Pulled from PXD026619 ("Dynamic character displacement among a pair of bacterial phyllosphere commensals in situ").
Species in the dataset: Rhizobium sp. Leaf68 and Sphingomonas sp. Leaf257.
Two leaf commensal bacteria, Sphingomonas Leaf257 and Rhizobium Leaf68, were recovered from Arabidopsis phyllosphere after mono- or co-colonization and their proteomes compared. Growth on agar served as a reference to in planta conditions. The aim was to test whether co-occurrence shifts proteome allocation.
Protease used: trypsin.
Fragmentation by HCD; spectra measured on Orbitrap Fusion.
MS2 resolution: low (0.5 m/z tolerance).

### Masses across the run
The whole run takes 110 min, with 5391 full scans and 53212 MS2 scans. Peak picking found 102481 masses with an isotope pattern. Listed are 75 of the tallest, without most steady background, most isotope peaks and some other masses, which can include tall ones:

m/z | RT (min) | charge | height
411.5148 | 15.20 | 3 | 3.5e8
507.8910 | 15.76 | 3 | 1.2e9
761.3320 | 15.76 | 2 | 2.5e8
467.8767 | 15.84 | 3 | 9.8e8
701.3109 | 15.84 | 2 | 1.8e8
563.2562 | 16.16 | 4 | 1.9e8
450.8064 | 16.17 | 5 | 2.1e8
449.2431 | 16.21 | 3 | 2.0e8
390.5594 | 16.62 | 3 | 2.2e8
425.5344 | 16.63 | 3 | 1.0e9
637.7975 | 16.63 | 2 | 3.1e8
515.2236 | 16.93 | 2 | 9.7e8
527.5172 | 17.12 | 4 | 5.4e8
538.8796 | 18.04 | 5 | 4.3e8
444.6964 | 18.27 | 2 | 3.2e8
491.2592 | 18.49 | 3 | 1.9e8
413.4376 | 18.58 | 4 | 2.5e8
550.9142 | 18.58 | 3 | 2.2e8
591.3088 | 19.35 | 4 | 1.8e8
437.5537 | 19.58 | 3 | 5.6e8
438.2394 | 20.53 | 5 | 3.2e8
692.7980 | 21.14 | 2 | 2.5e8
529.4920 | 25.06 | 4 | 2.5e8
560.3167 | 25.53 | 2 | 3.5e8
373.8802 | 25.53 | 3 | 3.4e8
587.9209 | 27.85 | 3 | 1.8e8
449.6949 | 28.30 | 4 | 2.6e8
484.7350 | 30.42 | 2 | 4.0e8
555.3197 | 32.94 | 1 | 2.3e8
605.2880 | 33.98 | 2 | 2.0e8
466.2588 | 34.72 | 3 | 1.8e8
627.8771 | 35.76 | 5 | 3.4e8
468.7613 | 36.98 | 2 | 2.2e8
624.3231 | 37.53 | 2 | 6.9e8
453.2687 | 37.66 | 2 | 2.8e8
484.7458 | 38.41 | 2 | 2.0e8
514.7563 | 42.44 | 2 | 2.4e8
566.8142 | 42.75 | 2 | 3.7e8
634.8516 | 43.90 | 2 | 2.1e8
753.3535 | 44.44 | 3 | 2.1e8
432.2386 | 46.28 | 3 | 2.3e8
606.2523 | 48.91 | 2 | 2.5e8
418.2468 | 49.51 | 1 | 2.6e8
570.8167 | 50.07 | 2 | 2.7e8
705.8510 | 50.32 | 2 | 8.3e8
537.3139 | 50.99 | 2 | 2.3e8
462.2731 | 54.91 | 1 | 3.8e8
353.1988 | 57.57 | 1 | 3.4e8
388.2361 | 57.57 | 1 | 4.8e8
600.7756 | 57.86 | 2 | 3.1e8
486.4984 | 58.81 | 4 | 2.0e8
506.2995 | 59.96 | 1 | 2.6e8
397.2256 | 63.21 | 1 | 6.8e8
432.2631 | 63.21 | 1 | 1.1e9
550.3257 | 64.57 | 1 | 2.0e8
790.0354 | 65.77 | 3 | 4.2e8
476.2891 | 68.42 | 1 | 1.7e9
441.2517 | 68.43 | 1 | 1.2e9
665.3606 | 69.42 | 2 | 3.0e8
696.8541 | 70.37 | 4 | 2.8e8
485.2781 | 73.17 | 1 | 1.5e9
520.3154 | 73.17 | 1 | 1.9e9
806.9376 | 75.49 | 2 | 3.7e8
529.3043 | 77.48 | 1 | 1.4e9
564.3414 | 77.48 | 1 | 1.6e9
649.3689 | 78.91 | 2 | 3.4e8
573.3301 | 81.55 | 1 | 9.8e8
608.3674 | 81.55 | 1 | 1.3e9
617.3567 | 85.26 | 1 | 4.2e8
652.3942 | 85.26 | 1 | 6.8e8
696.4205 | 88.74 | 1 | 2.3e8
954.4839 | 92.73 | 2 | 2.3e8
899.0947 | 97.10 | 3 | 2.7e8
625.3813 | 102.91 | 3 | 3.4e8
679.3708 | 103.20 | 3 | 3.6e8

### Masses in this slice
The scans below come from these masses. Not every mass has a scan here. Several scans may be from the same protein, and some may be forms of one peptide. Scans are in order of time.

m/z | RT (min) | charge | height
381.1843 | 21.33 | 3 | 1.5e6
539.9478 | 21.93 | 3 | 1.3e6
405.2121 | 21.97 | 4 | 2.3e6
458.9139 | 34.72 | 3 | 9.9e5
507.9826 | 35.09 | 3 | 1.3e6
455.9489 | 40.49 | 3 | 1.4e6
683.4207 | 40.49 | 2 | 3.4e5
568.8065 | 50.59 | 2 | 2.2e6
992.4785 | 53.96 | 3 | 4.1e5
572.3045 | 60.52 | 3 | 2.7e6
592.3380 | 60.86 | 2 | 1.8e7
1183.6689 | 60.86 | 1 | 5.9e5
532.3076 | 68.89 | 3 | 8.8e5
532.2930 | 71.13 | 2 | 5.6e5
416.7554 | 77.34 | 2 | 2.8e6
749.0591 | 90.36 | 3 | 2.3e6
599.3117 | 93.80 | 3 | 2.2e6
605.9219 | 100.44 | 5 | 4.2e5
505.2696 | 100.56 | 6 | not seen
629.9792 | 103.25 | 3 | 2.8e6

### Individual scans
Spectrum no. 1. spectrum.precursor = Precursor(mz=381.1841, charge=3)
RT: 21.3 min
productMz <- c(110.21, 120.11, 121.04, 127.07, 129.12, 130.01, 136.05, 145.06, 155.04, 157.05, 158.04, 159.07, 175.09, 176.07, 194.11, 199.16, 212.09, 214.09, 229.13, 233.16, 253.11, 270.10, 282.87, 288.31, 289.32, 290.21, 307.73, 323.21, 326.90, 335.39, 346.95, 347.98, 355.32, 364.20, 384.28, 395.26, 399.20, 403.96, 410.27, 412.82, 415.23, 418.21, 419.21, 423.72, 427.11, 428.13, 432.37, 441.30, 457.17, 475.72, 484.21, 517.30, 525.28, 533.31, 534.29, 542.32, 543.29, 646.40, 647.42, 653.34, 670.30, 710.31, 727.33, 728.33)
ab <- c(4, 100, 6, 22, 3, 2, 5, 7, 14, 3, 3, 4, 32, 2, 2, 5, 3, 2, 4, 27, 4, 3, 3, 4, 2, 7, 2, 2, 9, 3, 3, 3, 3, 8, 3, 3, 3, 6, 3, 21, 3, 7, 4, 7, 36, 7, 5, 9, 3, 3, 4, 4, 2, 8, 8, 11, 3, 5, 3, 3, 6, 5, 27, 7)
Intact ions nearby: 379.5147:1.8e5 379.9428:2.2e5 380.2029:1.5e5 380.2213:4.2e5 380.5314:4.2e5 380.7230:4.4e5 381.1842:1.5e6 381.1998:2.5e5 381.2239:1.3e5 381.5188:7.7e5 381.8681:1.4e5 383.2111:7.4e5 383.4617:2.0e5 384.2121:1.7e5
Peak labels: 120.11 = imm(F), 175.09 = y(1)+, 233.16 = a(2)+, 364.20 = y(6)++, 412.82 = y(7)++, 415.23 = b(4)+, 427.11 = y(3)+ or b(8)++, 441.30 = y(8)++, 542.32 = y(4)+, 543.29 = y(4)+ iso1, 670.30 = y(5)+, 727.33 = y(6)+, 728.33 = y(6)+ iso1
Best candidate: FLGPGQDHDR, 0.99
Source protein: Type II toxin-antitoxin system RelE/ParE family toxin (HKX05_05120, A0A7Y7QZX1, Sphingomonas sanguinis)

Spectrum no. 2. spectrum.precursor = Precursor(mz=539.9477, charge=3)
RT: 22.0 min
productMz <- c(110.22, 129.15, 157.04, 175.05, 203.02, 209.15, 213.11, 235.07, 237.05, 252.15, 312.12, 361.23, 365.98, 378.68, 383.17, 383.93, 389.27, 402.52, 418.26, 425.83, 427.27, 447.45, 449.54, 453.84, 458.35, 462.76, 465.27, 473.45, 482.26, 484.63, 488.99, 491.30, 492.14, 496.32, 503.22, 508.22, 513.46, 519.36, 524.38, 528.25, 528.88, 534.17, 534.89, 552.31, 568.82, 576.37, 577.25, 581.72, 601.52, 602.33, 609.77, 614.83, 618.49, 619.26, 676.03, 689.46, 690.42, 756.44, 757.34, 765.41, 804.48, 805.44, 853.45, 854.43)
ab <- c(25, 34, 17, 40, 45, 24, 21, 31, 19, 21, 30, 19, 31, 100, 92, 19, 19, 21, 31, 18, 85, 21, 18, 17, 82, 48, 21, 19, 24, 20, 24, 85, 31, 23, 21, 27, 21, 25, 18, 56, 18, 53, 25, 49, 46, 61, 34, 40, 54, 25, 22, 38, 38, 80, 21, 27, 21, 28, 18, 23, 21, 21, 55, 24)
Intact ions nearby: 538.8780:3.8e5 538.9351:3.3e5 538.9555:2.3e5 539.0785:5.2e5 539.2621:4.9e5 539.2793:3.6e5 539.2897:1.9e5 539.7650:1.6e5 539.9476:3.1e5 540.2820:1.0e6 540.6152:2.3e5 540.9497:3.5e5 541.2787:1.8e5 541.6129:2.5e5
Peak labels: 110.22 = imm(H), 175.05 = y(1)+, 378.68 = y(7)++, 383.17 = b(3)+, 427.27 = y(8)++, 458.35 = y(13)+++, 462.76 = y(9)++, 482.26 = b(4)+, 491.30 = y(5)+, 492.14 = y(5)+ iso1, 519.36 = y(10)++, 534.17 = prec-H2O+++, 568.82 = y(11)++, 618.49 = y(12)++, 619.26 = y(6)+, 756.44 = y(7)+, 765.41 = b(7)+, 853.45 = y(8)+, 854.43 = y(8)+ iso1
Best candidate: MNHVVLAPHQGSATR, 0.99
Source protein: 2-hydroxyacid dehydrogenase (N4G62_02900, A0ABU5LMP5, Sphingomonas sanguinis)

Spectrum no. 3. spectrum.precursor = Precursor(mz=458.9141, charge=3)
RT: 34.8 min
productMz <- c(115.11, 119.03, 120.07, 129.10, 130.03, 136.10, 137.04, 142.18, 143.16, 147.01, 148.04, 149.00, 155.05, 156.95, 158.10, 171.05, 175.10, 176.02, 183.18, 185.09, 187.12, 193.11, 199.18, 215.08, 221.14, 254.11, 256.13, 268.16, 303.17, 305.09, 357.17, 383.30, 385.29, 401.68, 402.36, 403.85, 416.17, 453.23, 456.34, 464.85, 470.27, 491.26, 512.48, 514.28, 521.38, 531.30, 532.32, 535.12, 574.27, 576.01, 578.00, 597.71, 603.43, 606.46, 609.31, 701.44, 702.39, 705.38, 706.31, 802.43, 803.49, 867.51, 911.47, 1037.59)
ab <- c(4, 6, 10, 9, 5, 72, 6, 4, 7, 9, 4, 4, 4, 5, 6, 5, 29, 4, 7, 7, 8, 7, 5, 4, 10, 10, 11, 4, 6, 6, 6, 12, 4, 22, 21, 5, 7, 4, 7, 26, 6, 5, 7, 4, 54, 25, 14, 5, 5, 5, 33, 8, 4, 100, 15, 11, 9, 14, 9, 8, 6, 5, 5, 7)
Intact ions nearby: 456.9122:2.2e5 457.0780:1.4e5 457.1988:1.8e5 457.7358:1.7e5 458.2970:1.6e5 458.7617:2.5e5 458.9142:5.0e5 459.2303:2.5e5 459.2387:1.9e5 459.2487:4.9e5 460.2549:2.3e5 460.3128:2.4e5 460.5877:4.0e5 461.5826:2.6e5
Peak labels: 136.10 = imm(Y), 158.10 = y(1)-NH3+, 175.10 = y(1)+, 193.11 = a(2)+, 221.14 = b(2)+, 256.13 = y(6)+++, 383.30 = y(3)+ or y(6)++, 464.85 = y(7)++, 521.38 = y(8)++, 578.00 = y(9)++, 606.46 = y(10)++, 609.31 = y(5)+
Best candidate: YGILYRPEAHR, 0.99
Source protein: Type II toxin-antitoxin system RelE/ParE family toxin (HKX05_05120, A0A7Y7QZX1, Sphingomonas sanguinis)

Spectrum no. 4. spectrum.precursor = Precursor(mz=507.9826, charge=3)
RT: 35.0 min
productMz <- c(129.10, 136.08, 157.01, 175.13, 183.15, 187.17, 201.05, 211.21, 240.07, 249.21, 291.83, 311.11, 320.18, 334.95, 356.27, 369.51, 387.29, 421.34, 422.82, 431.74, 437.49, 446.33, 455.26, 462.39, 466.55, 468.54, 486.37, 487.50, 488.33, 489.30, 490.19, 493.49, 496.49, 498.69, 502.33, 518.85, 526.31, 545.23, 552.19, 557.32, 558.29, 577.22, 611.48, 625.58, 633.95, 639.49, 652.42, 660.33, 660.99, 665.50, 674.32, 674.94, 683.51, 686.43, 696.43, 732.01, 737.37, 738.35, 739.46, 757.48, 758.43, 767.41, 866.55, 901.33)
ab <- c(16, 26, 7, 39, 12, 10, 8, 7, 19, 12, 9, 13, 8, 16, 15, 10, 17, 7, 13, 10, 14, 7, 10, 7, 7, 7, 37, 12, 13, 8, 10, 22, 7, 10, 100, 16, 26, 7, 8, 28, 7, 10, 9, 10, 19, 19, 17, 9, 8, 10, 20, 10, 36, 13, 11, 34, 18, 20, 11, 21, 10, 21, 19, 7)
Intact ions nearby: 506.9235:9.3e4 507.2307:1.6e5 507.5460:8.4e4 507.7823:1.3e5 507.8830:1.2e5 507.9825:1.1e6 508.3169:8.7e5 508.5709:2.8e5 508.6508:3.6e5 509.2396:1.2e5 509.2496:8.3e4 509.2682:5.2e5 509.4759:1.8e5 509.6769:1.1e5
Peak labels: 157.01 = y(1)-H2O+, 175.13 = y(1)+, 320.18 = b(6)++, 455.26 = b(4)+, 486.37 = y(4)+, 487.50 = y(4)+ iso1, 498.69 = y(9)++, 502.33 = prec-H2O+++, 518.85 = b(10)++, 526.31 = b(5)+, 633.95 = y(12)++, 639.49 = b(6)+, 683.51 = y(13)++, 696.43 = y(6)-NH3+, 738.35 = b(7)+, 739.46 = b(7)+ iso1
Best candidate: RVAQAIVAARPLTR, 0.99
Source protein: Ribosomal RNA small subunit methyltransferase H (rsmH, A0A147HS09, Sphingomonas sanguinis)

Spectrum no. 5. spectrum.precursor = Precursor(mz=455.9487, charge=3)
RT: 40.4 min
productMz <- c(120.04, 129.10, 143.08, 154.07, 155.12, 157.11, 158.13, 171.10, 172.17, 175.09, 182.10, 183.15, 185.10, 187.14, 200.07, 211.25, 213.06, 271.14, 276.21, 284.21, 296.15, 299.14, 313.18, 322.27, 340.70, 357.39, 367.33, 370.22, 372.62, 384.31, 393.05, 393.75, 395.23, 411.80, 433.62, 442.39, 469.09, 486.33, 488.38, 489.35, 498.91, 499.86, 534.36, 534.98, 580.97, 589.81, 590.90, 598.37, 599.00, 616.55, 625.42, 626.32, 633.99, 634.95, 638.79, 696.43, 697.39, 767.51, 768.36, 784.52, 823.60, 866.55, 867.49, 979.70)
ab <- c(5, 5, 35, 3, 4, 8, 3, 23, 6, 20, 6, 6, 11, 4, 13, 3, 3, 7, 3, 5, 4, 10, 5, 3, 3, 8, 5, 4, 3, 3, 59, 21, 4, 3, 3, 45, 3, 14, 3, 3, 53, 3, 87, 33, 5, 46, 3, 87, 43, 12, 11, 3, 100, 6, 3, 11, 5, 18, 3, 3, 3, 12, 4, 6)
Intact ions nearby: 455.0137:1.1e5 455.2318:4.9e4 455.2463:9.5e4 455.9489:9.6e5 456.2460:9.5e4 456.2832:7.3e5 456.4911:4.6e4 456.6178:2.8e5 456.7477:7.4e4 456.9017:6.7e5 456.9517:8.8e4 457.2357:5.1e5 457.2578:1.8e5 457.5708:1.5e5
Compared with scan 4, the neutral mass is about 156.10 Da lighter. Recurring here: scan 4's y(1)+, y(4)+, y(9)++ and y(12)++. Moved by the same mass: that scan's b(4)+ to 299.14 (b(3)+ here), b(5)+ to 370.22 (b(4)+ here).
Peak labels: 143.08 = a(2)+, 157.11 = y(1)-H2O+, 171.10 = b(2)+, 175.09 = y(1)+, 271.14 = a(3)+, 276.21 = y(2)+, 299.14 = b(3)+, 357.39 = y(6)++, 370.22 = b(4)+, 393.05 = y(7)++, 442.39 = y(8)++, 486.33 = y(4)+, 498.91 = y(9)++, 534.36 = y(10)++, 598.37 = y(11)++, 633.99 = y(12)++, 696.43 = y(6)-NH3+ or a(8)+, 767.51 = y(7)-NH3+, 768.36 = y(7)-NH3+ iso1, 784.52 = y(7)+, 866.55 = y(8)-NH3+, 867.49 = y(8)-NH3+ iso1
Best candidate: VAQAIVAARPLTR, 0.99
Source protein: Ribosomal RNA small subunit methyltransferase H (rsmH, A0A147HS09, Sphingomonas sanguinis)

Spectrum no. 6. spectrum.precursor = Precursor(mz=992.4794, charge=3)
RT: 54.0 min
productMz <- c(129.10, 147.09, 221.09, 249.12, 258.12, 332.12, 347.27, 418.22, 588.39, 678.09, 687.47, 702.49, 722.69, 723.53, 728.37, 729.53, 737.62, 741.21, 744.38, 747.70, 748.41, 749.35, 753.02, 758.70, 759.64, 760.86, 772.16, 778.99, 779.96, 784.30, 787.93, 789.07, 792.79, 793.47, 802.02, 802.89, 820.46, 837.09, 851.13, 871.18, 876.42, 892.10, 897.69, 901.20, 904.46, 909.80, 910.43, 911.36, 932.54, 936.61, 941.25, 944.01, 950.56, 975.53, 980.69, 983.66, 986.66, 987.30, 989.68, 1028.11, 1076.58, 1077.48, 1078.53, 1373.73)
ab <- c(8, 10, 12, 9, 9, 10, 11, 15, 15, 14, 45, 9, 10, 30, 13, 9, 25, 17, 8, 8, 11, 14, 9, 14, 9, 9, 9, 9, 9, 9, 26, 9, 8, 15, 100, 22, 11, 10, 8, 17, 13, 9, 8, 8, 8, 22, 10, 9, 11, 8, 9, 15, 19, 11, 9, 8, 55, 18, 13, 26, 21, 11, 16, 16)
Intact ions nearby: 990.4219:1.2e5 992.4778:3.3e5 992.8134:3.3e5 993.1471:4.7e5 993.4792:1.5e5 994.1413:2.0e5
Peak labels: no assignments
Best candidate: no reliable match

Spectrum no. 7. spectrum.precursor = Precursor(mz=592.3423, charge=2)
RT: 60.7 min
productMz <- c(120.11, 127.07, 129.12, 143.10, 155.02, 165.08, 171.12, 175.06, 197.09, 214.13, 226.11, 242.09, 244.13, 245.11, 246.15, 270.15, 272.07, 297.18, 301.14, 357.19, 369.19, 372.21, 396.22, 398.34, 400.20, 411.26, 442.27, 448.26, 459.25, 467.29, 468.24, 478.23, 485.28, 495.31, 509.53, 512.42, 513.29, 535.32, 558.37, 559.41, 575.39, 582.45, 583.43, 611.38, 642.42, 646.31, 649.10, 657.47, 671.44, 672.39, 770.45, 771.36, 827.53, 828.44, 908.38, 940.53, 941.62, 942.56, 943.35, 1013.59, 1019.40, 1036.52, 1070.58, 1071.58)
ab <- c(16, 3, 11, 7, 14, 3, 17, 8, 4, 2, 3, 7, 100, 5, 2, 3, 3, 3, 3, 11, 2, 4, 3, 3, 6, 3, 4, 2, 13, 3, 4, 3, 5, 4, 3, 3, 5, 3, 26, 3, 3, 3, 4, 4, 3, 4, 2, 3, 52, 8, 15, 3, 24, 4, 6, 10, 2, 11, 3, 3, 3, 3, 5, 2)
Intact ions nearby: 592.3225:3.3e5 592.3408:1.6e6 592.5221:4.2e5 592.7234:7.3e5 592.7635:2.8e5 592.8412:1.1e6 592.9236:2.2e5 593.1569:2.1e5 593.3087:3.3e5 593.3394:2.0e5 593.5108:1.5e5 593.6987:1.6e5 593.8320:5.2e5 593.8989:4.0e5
Peak labels: 143.10 = a(2)+, 171.12 = b(2)+, 175.06 = y(1)+, 214.13 = a(3)+, 242.09 = b(3)+, 246.15 = y(2)+, 357.19 = b(4)+, 396.22 = b(5)-H2O+, 442.27 = y(4)-NH3+, 459.25 = y(4)+, 485.28 = a(6)+, 495.31 = b(6)-H2O+, 513.29 = b(6)+, 558.37 = y(5)+, 559.41 = y(5)+ iso1, 583.43 = prec-H2O++, 671.44 = y(6)+, 672.39 = y(6)+ iso1, 770.45 = y(7)+, 771.36 = y(7)+ iso1, 827.53 = y(8)+, 828.44 = y(8)+ iso1, 942.56 = y(9)+, 1013.59 = y(10)+, 1070.58 = y(11)+, 1071.58 = y(11)+ iso1
Best candidate: LGADGVLVNVAR, 0.99
Source protein: 2-hydroxyacid dehydrogenase (N4G62_02900, A0ABU5LMP5, Sphingomonas sanguinis)

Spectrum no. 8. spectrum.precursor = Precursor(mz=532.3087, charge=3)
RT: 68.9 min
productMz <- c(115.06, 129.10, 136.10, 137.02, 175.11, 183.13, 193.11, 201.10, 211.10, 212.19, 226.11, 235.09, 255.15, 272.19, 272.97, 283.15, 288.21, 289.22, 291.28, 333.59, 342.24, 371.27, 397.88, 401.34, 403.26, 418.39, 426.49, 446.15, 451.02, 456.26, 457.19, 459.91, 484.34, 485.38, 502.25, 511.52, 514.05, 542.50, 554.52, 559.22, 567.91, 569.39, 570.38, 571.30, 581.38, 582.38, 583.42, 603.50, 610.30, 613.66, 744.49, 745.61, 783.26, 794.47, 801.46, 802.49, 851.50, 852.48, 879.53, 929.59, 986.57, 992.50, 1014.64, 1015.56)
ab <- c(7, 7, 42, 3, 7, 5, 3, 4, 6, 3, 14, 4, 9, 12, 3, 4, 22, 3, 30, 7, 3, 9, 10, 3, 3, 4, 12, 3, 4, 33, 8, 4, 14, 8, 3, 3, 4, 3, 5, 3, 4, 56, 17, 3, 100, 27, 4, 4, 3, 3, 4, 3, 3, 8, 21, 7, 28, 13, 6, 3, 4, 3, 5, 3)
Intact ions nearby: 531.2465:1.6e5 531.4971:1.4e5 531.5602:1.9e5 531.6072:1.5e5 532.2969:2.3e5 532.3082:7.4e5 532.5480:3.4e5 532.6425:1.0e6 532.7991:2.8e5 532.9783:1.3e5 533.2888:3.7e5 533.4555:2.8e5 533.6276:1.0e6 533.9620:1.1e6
Peak labels: 129.10 = a(1)+, 136.10 = imm(Y), 175.11 = y(1)+, 255.15 = y(2)-NH3+, 272.19 = y(2)+, 291.28 = y(5)++, 371.27 = y(3)+, 397.88 = b(7)++, 401.34 = y(7)++, 426.49 = b(8)++, 456.26 = b(4)+, 457.19 = b(4)+ iso1, 484.34 = y(4)+, 514.05 = y(9)++, 569.39 = b(5)+, 581.38 = y(5)+, 582.38 = y(5)+ iso1, 744.49 = y(6)+, 794.47 = b(7)+, 801.46 = y(7)+, 802.49 = y(7)+ iso1, 851.50 = b(8)+, 852.48 = b(8)+ iso1, 929.59 = y(8)+, 1014.64 = b(9)+, 1015.56 = b(9)+ iso1
Best candidate: RLADLPQGYPLVPR, 0.99
Source protein: Type II toxin-antitoxin system RelE/ParE family toxin (HKX05_05120, A0A7Y7QZX1, Sphingomonas sanguinis)

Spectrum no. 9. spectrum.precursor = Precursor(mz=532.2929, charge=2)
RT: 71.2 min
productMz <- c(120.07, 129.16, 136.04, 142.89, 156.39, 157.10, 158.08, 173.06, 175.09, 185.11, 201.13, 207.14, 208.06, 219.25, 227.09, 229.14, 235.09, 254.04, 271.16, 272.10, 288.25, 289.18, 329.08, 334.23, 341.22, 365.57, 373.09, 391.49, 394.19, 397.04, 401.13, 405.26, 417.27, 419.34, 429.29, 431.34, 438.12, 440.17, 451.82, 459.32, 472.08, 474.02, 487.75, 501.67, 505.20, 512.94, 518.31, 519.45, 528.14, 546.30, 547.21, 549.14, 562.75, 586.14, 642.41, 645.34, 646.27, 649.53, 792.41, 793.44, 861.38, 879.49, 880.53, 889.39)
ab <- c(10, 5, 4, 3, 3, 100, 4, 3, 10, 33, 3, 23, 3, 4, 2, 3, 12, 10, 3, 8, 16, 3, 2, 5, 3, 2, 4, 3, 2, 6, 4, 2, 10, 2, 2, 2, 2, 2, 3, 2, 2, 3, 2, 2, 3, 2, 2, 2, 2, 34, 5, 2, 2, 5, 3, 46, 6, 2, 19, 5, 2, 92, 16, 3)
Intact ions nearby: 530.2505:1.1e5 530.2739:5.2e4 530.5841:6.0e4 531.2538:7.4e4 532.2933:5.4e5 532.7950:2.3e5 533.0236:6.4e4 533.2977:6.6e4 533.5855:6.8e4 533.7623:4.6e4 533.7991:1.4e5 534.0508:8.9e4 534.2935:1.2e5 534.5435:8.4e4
Peak labels: 120.07 = imm(F), 157.10 = a(2)+ or y(1)-H2O+, 175.09 = y(1)+, 185.11 = b(2)+, 254.04 = b(3)-H2O+, 271.16 = y(2)-NH3+, 272.10 = b(3)+, 288.25 = y(2)+, 401.13 = b(4)-H2O+, 417.27 = y(3)+, 419.34 = b(4)+, 518.31 = b(5)+, 546.30 = y(4)+, 547.21 = y(4)+ iso1, 645.34 = y(5)+, 646.27 = y(5)+ iso1, 792.41 = y(6)+, 793.44 = y(6)+ iso1, 879.49 = y(7)+, 880.53 = y(7)+ iso1, 889.39 = b(8)+
Best candidate: AISFVEELR, 0.99
Source protein: Type II toxin-antitoxin system RelE/ParE family toxin (HKX05_05120, A0A7Y7QZX1, Sphingomonas sanguinis)

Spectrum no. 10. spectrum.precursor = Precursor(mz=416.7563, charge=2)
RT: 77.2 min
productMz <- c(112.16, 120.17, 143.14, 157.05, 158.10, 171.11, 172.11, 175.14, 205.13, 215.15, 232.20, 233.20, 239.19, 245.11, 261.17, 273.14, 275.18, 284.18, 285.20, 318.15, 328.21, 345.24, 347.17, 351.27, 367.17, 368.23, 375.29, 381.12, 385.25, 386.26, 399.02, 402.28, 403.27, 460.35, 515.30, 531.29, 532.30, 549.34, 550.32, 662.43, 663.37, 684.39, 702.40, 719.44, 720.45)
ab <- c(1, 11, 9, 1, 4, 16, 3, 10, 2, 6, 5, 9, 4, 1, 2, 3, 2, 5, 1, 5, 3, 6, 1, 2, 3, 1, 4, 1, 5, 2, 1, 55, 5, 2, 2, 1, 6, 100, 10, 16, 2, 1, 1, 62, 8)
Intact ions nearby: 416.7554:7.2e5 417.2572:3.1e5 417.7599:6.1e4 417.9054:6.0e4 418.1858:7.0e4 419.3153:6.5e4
Peak labels: 120.17 = imm(F), 143.14 = a(2)+, 158.10 = y(1)-NH3+, 171.11 = b(2)+, 175.14 = y(1)+, 215.15 = y(2)-NH3+, 232.20 = y(2)+, 275.18 = y(5)++, 284.18 = b(3)+, 328.21 = y(3)-NH3+, 345.24 = y(3)+, 385.25 = y(4)-NH3+, 386.26 = y(4)-NH3+ iso1, 402.28 = y(4)+, 532.30 = y(5)-NH3+, 549.34 = y(5)+, 550.32 = y(5)+ iso1, 662.43 = y(6)+, 663.37 = y(6)+ iso1, 719.44 = y(7)+, 720.45 = y(7)+ iso1
Best candidate: IGIFGLGR, 0.99
Source protein: 2-hydroxyacid dehydrogenase (N4G62_02900, A0ABU5LMP5, Sphingomonas sanguinis)

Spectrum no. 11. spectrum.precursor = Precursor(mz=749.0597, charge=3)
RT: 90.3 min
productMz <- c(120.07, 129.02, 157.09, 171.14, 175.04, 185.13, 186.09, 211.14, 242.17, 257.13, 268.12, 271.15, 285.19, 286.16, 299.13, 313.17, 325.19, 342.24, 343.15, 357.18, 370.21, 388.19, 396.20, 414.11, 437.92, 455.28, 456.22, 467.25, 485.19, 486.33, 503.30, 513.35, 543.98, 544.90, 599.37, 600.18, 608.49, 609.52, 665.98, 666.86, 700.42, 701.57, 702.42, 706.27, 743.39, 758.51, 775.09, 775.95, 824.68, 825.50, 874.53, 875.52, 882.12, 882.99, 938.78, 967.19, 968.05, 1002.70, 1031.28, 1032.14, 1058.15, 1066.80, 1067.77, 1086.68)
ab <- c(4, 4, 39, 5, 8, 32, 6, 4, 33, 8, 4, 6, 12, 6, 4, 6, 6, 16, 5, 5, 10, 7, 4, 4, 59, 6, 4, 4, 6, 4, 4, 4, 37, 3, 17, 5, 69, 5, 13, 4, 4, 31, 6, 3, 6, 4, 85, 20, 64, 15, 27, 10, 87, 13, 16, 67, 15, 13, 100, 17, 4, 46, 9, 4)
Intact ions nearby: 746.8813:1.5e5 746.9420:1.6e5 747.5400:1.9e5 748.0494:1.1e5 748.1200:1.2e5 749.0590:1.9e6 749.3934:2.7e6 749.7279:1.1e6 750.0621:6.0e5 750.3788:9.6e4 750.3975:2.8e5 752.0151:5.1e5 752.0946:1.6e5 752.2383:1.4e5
Peak labels: 120.07 = imm(F), 157.09 = y(1)-H2O+ or a(2)+, 175.04 = y(1)+, 185.13 = b(2)+, 242.17 = b(3)+, 285.19 = a(4)+, 342.24 = a(5)+, 370.21 = b(5)+, 388.19 = y(6)++, 437.92 = y(7)++, 455.28 = a(6)+, 543.98 = y(9)++, 599.37 = y(10)-H2O++, 608.49 = y(10)++, 665.98 = y(11)++, 701.57 = y(12)++, 758.51 = y(6)-NH3+, 775.09 = y(13)++, 824.68 = y(14)++, 874.53 = y(7)+, 875.52 = y(7)+ iso1, 882.12 = y(15)++, 938.78 = y(16)++, 967.19 = y(17)++, 1002.70 = y(18)++, 1031.28 = y(19)++, 1066.80 = y(20)++, 1086.68 = y(9)+
Best candidate: IAGAGLDVFADEPDVPYALRR, 0.70; LAGAGLDVFADEPDVPYALRR, 0.30
Source protein: 2-hydroxyacid dehydrogenase (N4G62_02900, A0ABU5LMP5, Sphingomonas sanguinis)

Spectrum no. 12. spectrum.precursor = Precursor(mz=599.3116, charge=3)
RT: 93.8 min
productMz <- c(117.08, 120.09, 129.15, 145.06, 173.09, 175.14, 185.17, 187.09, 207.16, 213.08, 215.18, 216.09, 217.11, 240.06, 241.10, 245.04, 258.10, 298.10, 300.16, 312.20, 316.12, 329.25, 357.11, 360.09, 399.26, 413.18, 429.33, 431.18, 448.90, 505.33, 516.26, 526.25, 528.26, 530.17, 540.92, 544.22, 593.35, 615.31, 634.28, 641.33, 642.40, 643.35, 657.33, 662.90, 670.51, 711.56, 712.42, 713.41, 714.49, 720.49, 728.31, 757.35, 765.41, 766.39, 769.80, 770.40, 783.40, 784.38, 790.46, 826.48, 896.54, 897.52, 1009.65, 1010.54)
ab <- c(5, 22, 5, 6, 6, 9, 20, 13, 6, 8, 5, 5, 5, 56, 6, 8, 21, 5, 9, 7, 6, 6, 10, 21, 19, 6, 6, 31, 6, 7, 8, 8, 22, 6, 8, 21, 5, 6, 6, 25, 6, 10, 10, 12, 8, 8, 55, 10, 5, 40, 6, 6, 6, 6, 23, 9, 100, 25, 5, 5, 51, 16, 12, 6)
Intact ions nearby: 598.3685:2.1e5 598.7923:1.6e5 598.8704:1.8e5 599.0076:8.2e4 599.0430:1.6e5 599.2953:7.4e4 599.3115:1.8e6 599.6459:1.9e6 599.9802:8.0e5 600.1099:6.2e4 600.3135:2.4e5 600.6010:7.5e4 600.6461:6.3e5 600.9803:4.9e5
Peak labels: 117.08 = a(2)+, 145.06 = b(2)+, 175.14 = y(1)+, 240.06 = b(3)-H2O+, 258.10 = b(3)+, 312.20 = y(2)+, 329.25 = a(4)+, 357.11 = b(4)+ or y(6)++, 399.26 = y(3)+, 448.90 = y(8)++, 505.33 = y(9)++, 528.26 = y(4)+, 540.92 = y(10)++, 641.33 = y(5)+, 642.40 = y(5)+ iso1, 662.90 = y(12)++, 712.42 = y(6)+, 713.41 = y(6)+ iso1, 720.49 = y(13)++, 765.41 = y(7)-H2O+, 769.80 = y(14)++, 783.40 = y(7)+, 784.38 = y(7)+ iso1, 826.48 = y(15)++, 896.54 = y(8)+, 897.52 = y(8)+ iso1, 1009.65 = y(9)+, 1010.54 = y(9)+ iso1
Best candidate: GSLVDEDALIAALESHR, 0.99
Source protein: 2-hydroxyacid dehydrogenase (N4G62_02900, A0ABU5LMP5, Sphingomonas sanguinis)

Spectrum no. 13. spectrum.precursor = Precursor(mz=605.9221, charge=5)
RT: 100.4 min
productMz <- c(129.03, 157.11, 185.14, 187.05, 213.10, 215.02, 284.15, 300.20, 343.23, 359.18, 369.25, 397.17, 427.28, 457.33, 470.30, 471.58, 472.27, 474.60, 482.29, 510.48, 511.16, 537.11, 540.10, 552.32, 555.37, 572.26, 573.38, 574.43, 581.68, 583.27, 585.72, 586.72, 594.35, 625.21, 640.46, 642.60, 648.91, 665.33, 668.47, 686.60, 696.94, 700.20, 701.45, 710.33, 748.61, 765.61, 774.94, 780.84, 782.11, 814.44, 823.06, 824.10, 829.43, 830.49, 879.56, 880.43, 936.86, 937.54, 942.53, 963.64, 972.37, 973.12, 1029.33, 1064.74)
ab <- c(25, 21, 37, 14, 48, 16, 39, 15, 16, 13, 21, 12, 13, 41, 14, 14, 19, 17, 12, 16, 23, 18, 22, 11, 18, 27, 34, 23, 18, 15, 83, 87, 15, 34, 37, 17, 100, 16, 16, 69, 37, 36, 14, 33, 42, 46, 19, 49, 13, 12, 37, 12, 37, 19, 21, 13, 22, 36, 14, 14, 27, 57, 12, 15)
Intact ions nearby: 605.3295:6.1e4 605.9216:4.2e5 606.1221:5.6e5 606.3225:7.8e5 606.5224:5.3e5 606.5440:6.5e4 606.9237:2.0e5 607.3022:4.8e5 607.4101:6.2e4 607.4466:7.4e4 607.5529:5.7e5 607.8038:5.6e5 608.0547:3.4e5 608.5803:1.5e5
Peak labels: 157.11 = y(1)-H2O+, 343.23 = y(3)+, 359.18 = b(3)+, 457.33 = y(4)+, 472.27 = b(4)+, 555.37 = y(5)-NH3+, 572.26 = y(5)+, 583.27 = b(16)+++, 586.72 = y(15)+++, 625.21 = y(16)+++, 640.46 = y(11)++, 648.91 = y(17)+++, 668.47 = b(6)-H2O+, 686.60 = b(6)+ or y(18)+++, 696.94 = y(12)++, 700.20 = y(6)+, 710.33 = y(19)+++, 765.61 = y(13)++, 780.84 = y(21)+++, 823.06 = y(14)++, 829.43 = y(7)+, 830.49 = y(7)+ iso1, 879.56 = y(15)++, 936.86 = y(16)++, 942.53 = y(8)+, 1029.33 = y(18)++, 1064.74 = y(19)++ or b(10)-H2O+
Best candidate: MKVILTPDALADLDHIAEHIEKDNPAR, 0.99
Source protein: Type II toxin-antitoxin system RelE/ParE family toxin (HKX05_05120, A0A7Y7QZX1, Sphingomonas sanguinis)

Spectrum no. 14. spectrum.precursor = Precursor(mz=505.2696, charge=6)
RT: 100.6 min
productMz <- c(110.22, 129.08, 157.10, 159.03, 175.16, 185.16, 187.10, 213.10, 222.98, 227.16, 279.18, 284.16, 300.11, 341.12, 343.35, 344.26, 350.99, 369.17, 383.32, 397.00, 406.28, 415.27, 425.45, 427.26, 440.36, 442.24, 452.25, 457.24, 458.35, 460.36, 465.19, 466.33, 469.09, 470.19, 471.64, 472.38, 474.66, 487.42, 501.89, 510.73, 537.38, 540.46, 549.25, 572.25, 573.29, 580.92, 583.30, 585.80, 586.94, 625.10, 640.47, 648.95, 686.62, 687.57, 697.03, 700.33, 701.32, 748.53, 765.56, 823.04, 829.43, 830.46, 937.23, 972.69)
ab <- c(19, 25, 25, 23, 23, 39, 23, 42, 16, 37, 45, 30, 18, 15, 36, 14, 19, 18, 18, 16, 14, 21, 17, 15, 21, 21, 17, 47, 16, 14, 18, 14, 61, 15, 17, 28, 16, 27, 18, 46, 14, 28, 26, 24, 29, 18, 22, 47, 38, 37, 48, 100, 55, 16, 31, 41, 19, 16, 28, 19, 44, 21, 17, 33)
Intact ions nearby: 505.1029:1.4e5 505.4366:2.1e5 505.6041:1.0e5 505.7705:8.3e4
Peak labels: 110.22 = imm(H), 157.10 = y(1)-H2O+, 175.16 = y(1)+, 343.35 = y(3)+, 350.99 = y(6)++, 415.27 = y(7)++, 440.36 = y(4)-NH3+, 457.24 = y(4)+, 458.35 = y(4)+ iso1, 472.38 = b(4)+, 510.73 = y(13)+++, 540.46 = y(9)++, 549.25 = y(14)+++, 572.25 = y(5)+, 583.30 = b(16)+++, 625.10 = y(16)+++, 640.47 = y(11)++, 648.95 = y(17)+++, 686.62 = b(6)+ or y(18)+++, 697.03 = y(12)++, 700.33 = y(6)+, 701.32 = y(6)+ iso1, 765.56 = y(13)++ or b(7)-H2O+, 823.04 = y(14)++, 829.43 = y(7)+, 830.46 = y(7)+ iso1, 937.23 = y(16)++, 972.69 = y(17)++
Best candidate: MKVILTPDALADLDHIAEHIEKDNPAR isolated at M+1, 0.99
Source protein: Type II toxin-antitoxin system RelE/ParE family toxin (HKX05_05120, A0A7Y7QZX1, Sphingomonas sanguinis)

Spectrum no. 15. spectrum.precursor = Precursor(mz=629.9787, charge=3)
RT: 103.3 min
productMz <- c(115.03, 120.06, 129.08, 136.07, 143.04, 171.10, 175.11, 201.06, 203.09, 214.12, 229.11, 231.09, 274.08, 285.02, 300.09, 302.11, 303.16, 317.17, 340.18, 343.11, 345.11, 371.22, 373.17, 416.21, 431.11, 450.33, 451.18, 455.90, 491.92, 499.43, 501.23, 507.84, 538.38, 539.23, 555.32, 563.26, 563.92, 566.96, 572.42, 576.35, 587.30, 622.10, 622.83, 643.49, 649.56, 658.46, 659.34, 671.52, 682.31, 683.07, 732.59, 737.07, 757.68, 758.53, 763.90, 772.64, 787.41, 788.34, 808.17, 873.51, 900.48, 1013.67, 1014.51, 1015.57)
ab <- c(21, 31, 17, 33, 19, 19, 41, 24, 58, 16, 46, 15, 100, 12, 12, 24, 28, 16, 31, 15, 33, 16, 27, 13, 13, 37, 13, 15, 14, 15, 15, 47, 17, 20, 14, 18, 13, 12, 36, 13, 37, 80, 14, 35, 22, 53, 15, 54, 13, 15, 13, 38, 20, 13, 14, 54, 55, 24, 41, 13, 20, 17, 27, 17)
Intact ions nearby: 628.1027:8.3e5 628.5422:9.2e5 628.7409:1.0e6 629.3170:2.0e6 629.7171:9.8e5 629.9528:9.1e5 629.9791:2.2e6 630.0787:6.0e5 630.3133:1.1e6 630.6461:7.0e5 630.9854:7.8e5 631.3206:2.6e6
Peak labels: 115.03 = a(2)+, 120.06 = imm(F), 143.04 = b(2)+, 175.11 = y(1)+, 214.12 = y(2)-H2O+, 274.08 = b(3)+, 303.16 = y(3)+, 317.17 = a(4)+, 345.11 = b(4)+, 416.21 = b(5)+, 450.33 = y(4)+, 451.18 = y(4)+ iso1, 491.92 = y(13)+++, 507.84 = y(9)++, 539.23 = y(15)+++, 572.42 = y(10)++, 587.30 = y(5)+, 622.10 = y(11)++, 658.46 = y(6)+, 659.34 = y(6)+ iso1, 671.52 = y(12)++, 737.07 = y(13)++, 772.64 = y(14)++, 787.41 = y(7)+, 788.34 = y(7)+ iso1, 808.17 = y(15)++, 873.51 = y(16)++, 900.48 = y(8)+, 1014.51 = y(9)+, 1015.57 = y(9)+ iso1
Best candidate: AAMAAMVVENLEAHFAGR, 0.99
Source protein: 2-hydroxyacid dehydrogenase (N4G62_02900, A0ABU5LMP5, Sphingomonas sanguinis)

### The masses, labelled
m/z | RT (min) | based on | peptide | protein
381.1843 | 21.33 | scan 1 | FLGPGQDHDR | Type II toxin-antitoxin system RelE/ParE family toxin (A0A7Y7QZX1)
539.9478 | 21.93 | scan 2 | MNHVVLAPHQGSATR | 2-hydroxyacid dehydrogenase (A0ABU5LMP5)
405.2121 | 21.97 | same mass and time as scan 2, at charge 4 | MNHVVLAPHQGSATR | 2-hydroxyacid dehydrogenase (A0ABU5LMP5)
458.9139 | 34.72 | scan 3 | YGILYRPEAHR | Type II toxin-antitoxin system RelE/ParE family toxin (A0A7Y7QZX1)
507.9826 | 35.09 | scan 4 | RVAQAIVAARPLTR | rsmH
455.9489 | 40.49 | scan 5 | VAQAIVAARPLTR | rsmH
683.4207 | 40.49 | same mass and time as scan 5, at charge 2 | VAQAIVAARPLTR | rsmH
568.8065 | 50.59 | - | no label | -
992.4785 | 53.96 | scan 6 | no label | -
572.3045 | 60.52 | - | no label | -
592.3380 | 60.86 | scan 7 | LGADGVLVNVAR | 2-hydroxyacid dehydrogenase (A0ABU5LMP5)
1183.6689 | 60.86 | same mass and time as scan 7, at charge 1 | LGADGVLVNVAR | 2-hydroxyacid dehydrogenase (A0ABU5LMP5)
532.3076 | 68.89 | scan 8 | RLADLPQGYPLVPR | Type II toxin-antitoxin system RelE/ParE family toxin (A0A7Y7QZX1)
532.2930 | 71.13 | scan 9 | AISFVEELR | Type II toxin-antitoxin system RelE/ParE family toxin (A0A7Y7QZX1)
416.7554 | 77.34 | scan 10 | IGIFGLGR | 2-hydroxyacid dehydrogenase (A0ABU5LMP5)
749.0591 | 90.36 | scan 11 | IAGAGLDVFADEPDVPYALRR (I or L uncertain) | 2-hydroxyacid dehydrogenase (A0ABU5LMP5)
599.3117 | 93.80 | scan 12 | GSLVDEDALIAALESHR | 2-hydroxyacid dehydrogenase (A0ABU5LMP5)
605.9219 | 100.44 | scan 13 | MKVILTPDALADLDHIAEHIEKDNPAR | Type II toxin-antitoxin system RelE/ParE family toxin (A0A7Y7QZX1)
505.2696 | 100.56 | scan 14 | MKVILTPDALADLDHIAEHIEKDNPAR isolated at M+1 | Type II toxin-antitoxin system RelE/ParE family toxin (A0A7Y7QZX1)
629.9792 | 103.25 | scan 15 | AAMAAMVVENLEAHFAGR | 2-hydroxyacid dehydrogenase (A0ABU5LMP5)

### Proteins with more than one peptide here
- Scans 1, 3, 8, 9, 13 and 14: 5 peptides of Type II toxin-antitoxin system RelE/ParE family toxin (HKX05_05120, A0A7Y7QZX1, Sphingomonas sanguinis). These scans cover residues 1-36, 41-54, 68-78 and 84-93 of its 98 residues.
- Scans 2, 7, 10, 11, 12 and 15: 6 peptides of 2-hydroxyacid dehydrogenase (N4G62_02900, A0ABU5LMP5, Sphingomonas sanguinis). These scans cover residues 132-139, 205-269 and 273-290 of its 297 residues.
- Scans 4 and 5: 2 peptides of Ribosomal RNA small subunit methyltransferase H (rsmH, A0A147HS09, Sphingomonas sanguinis). These scans cover residues 159-172 of its 326 residues.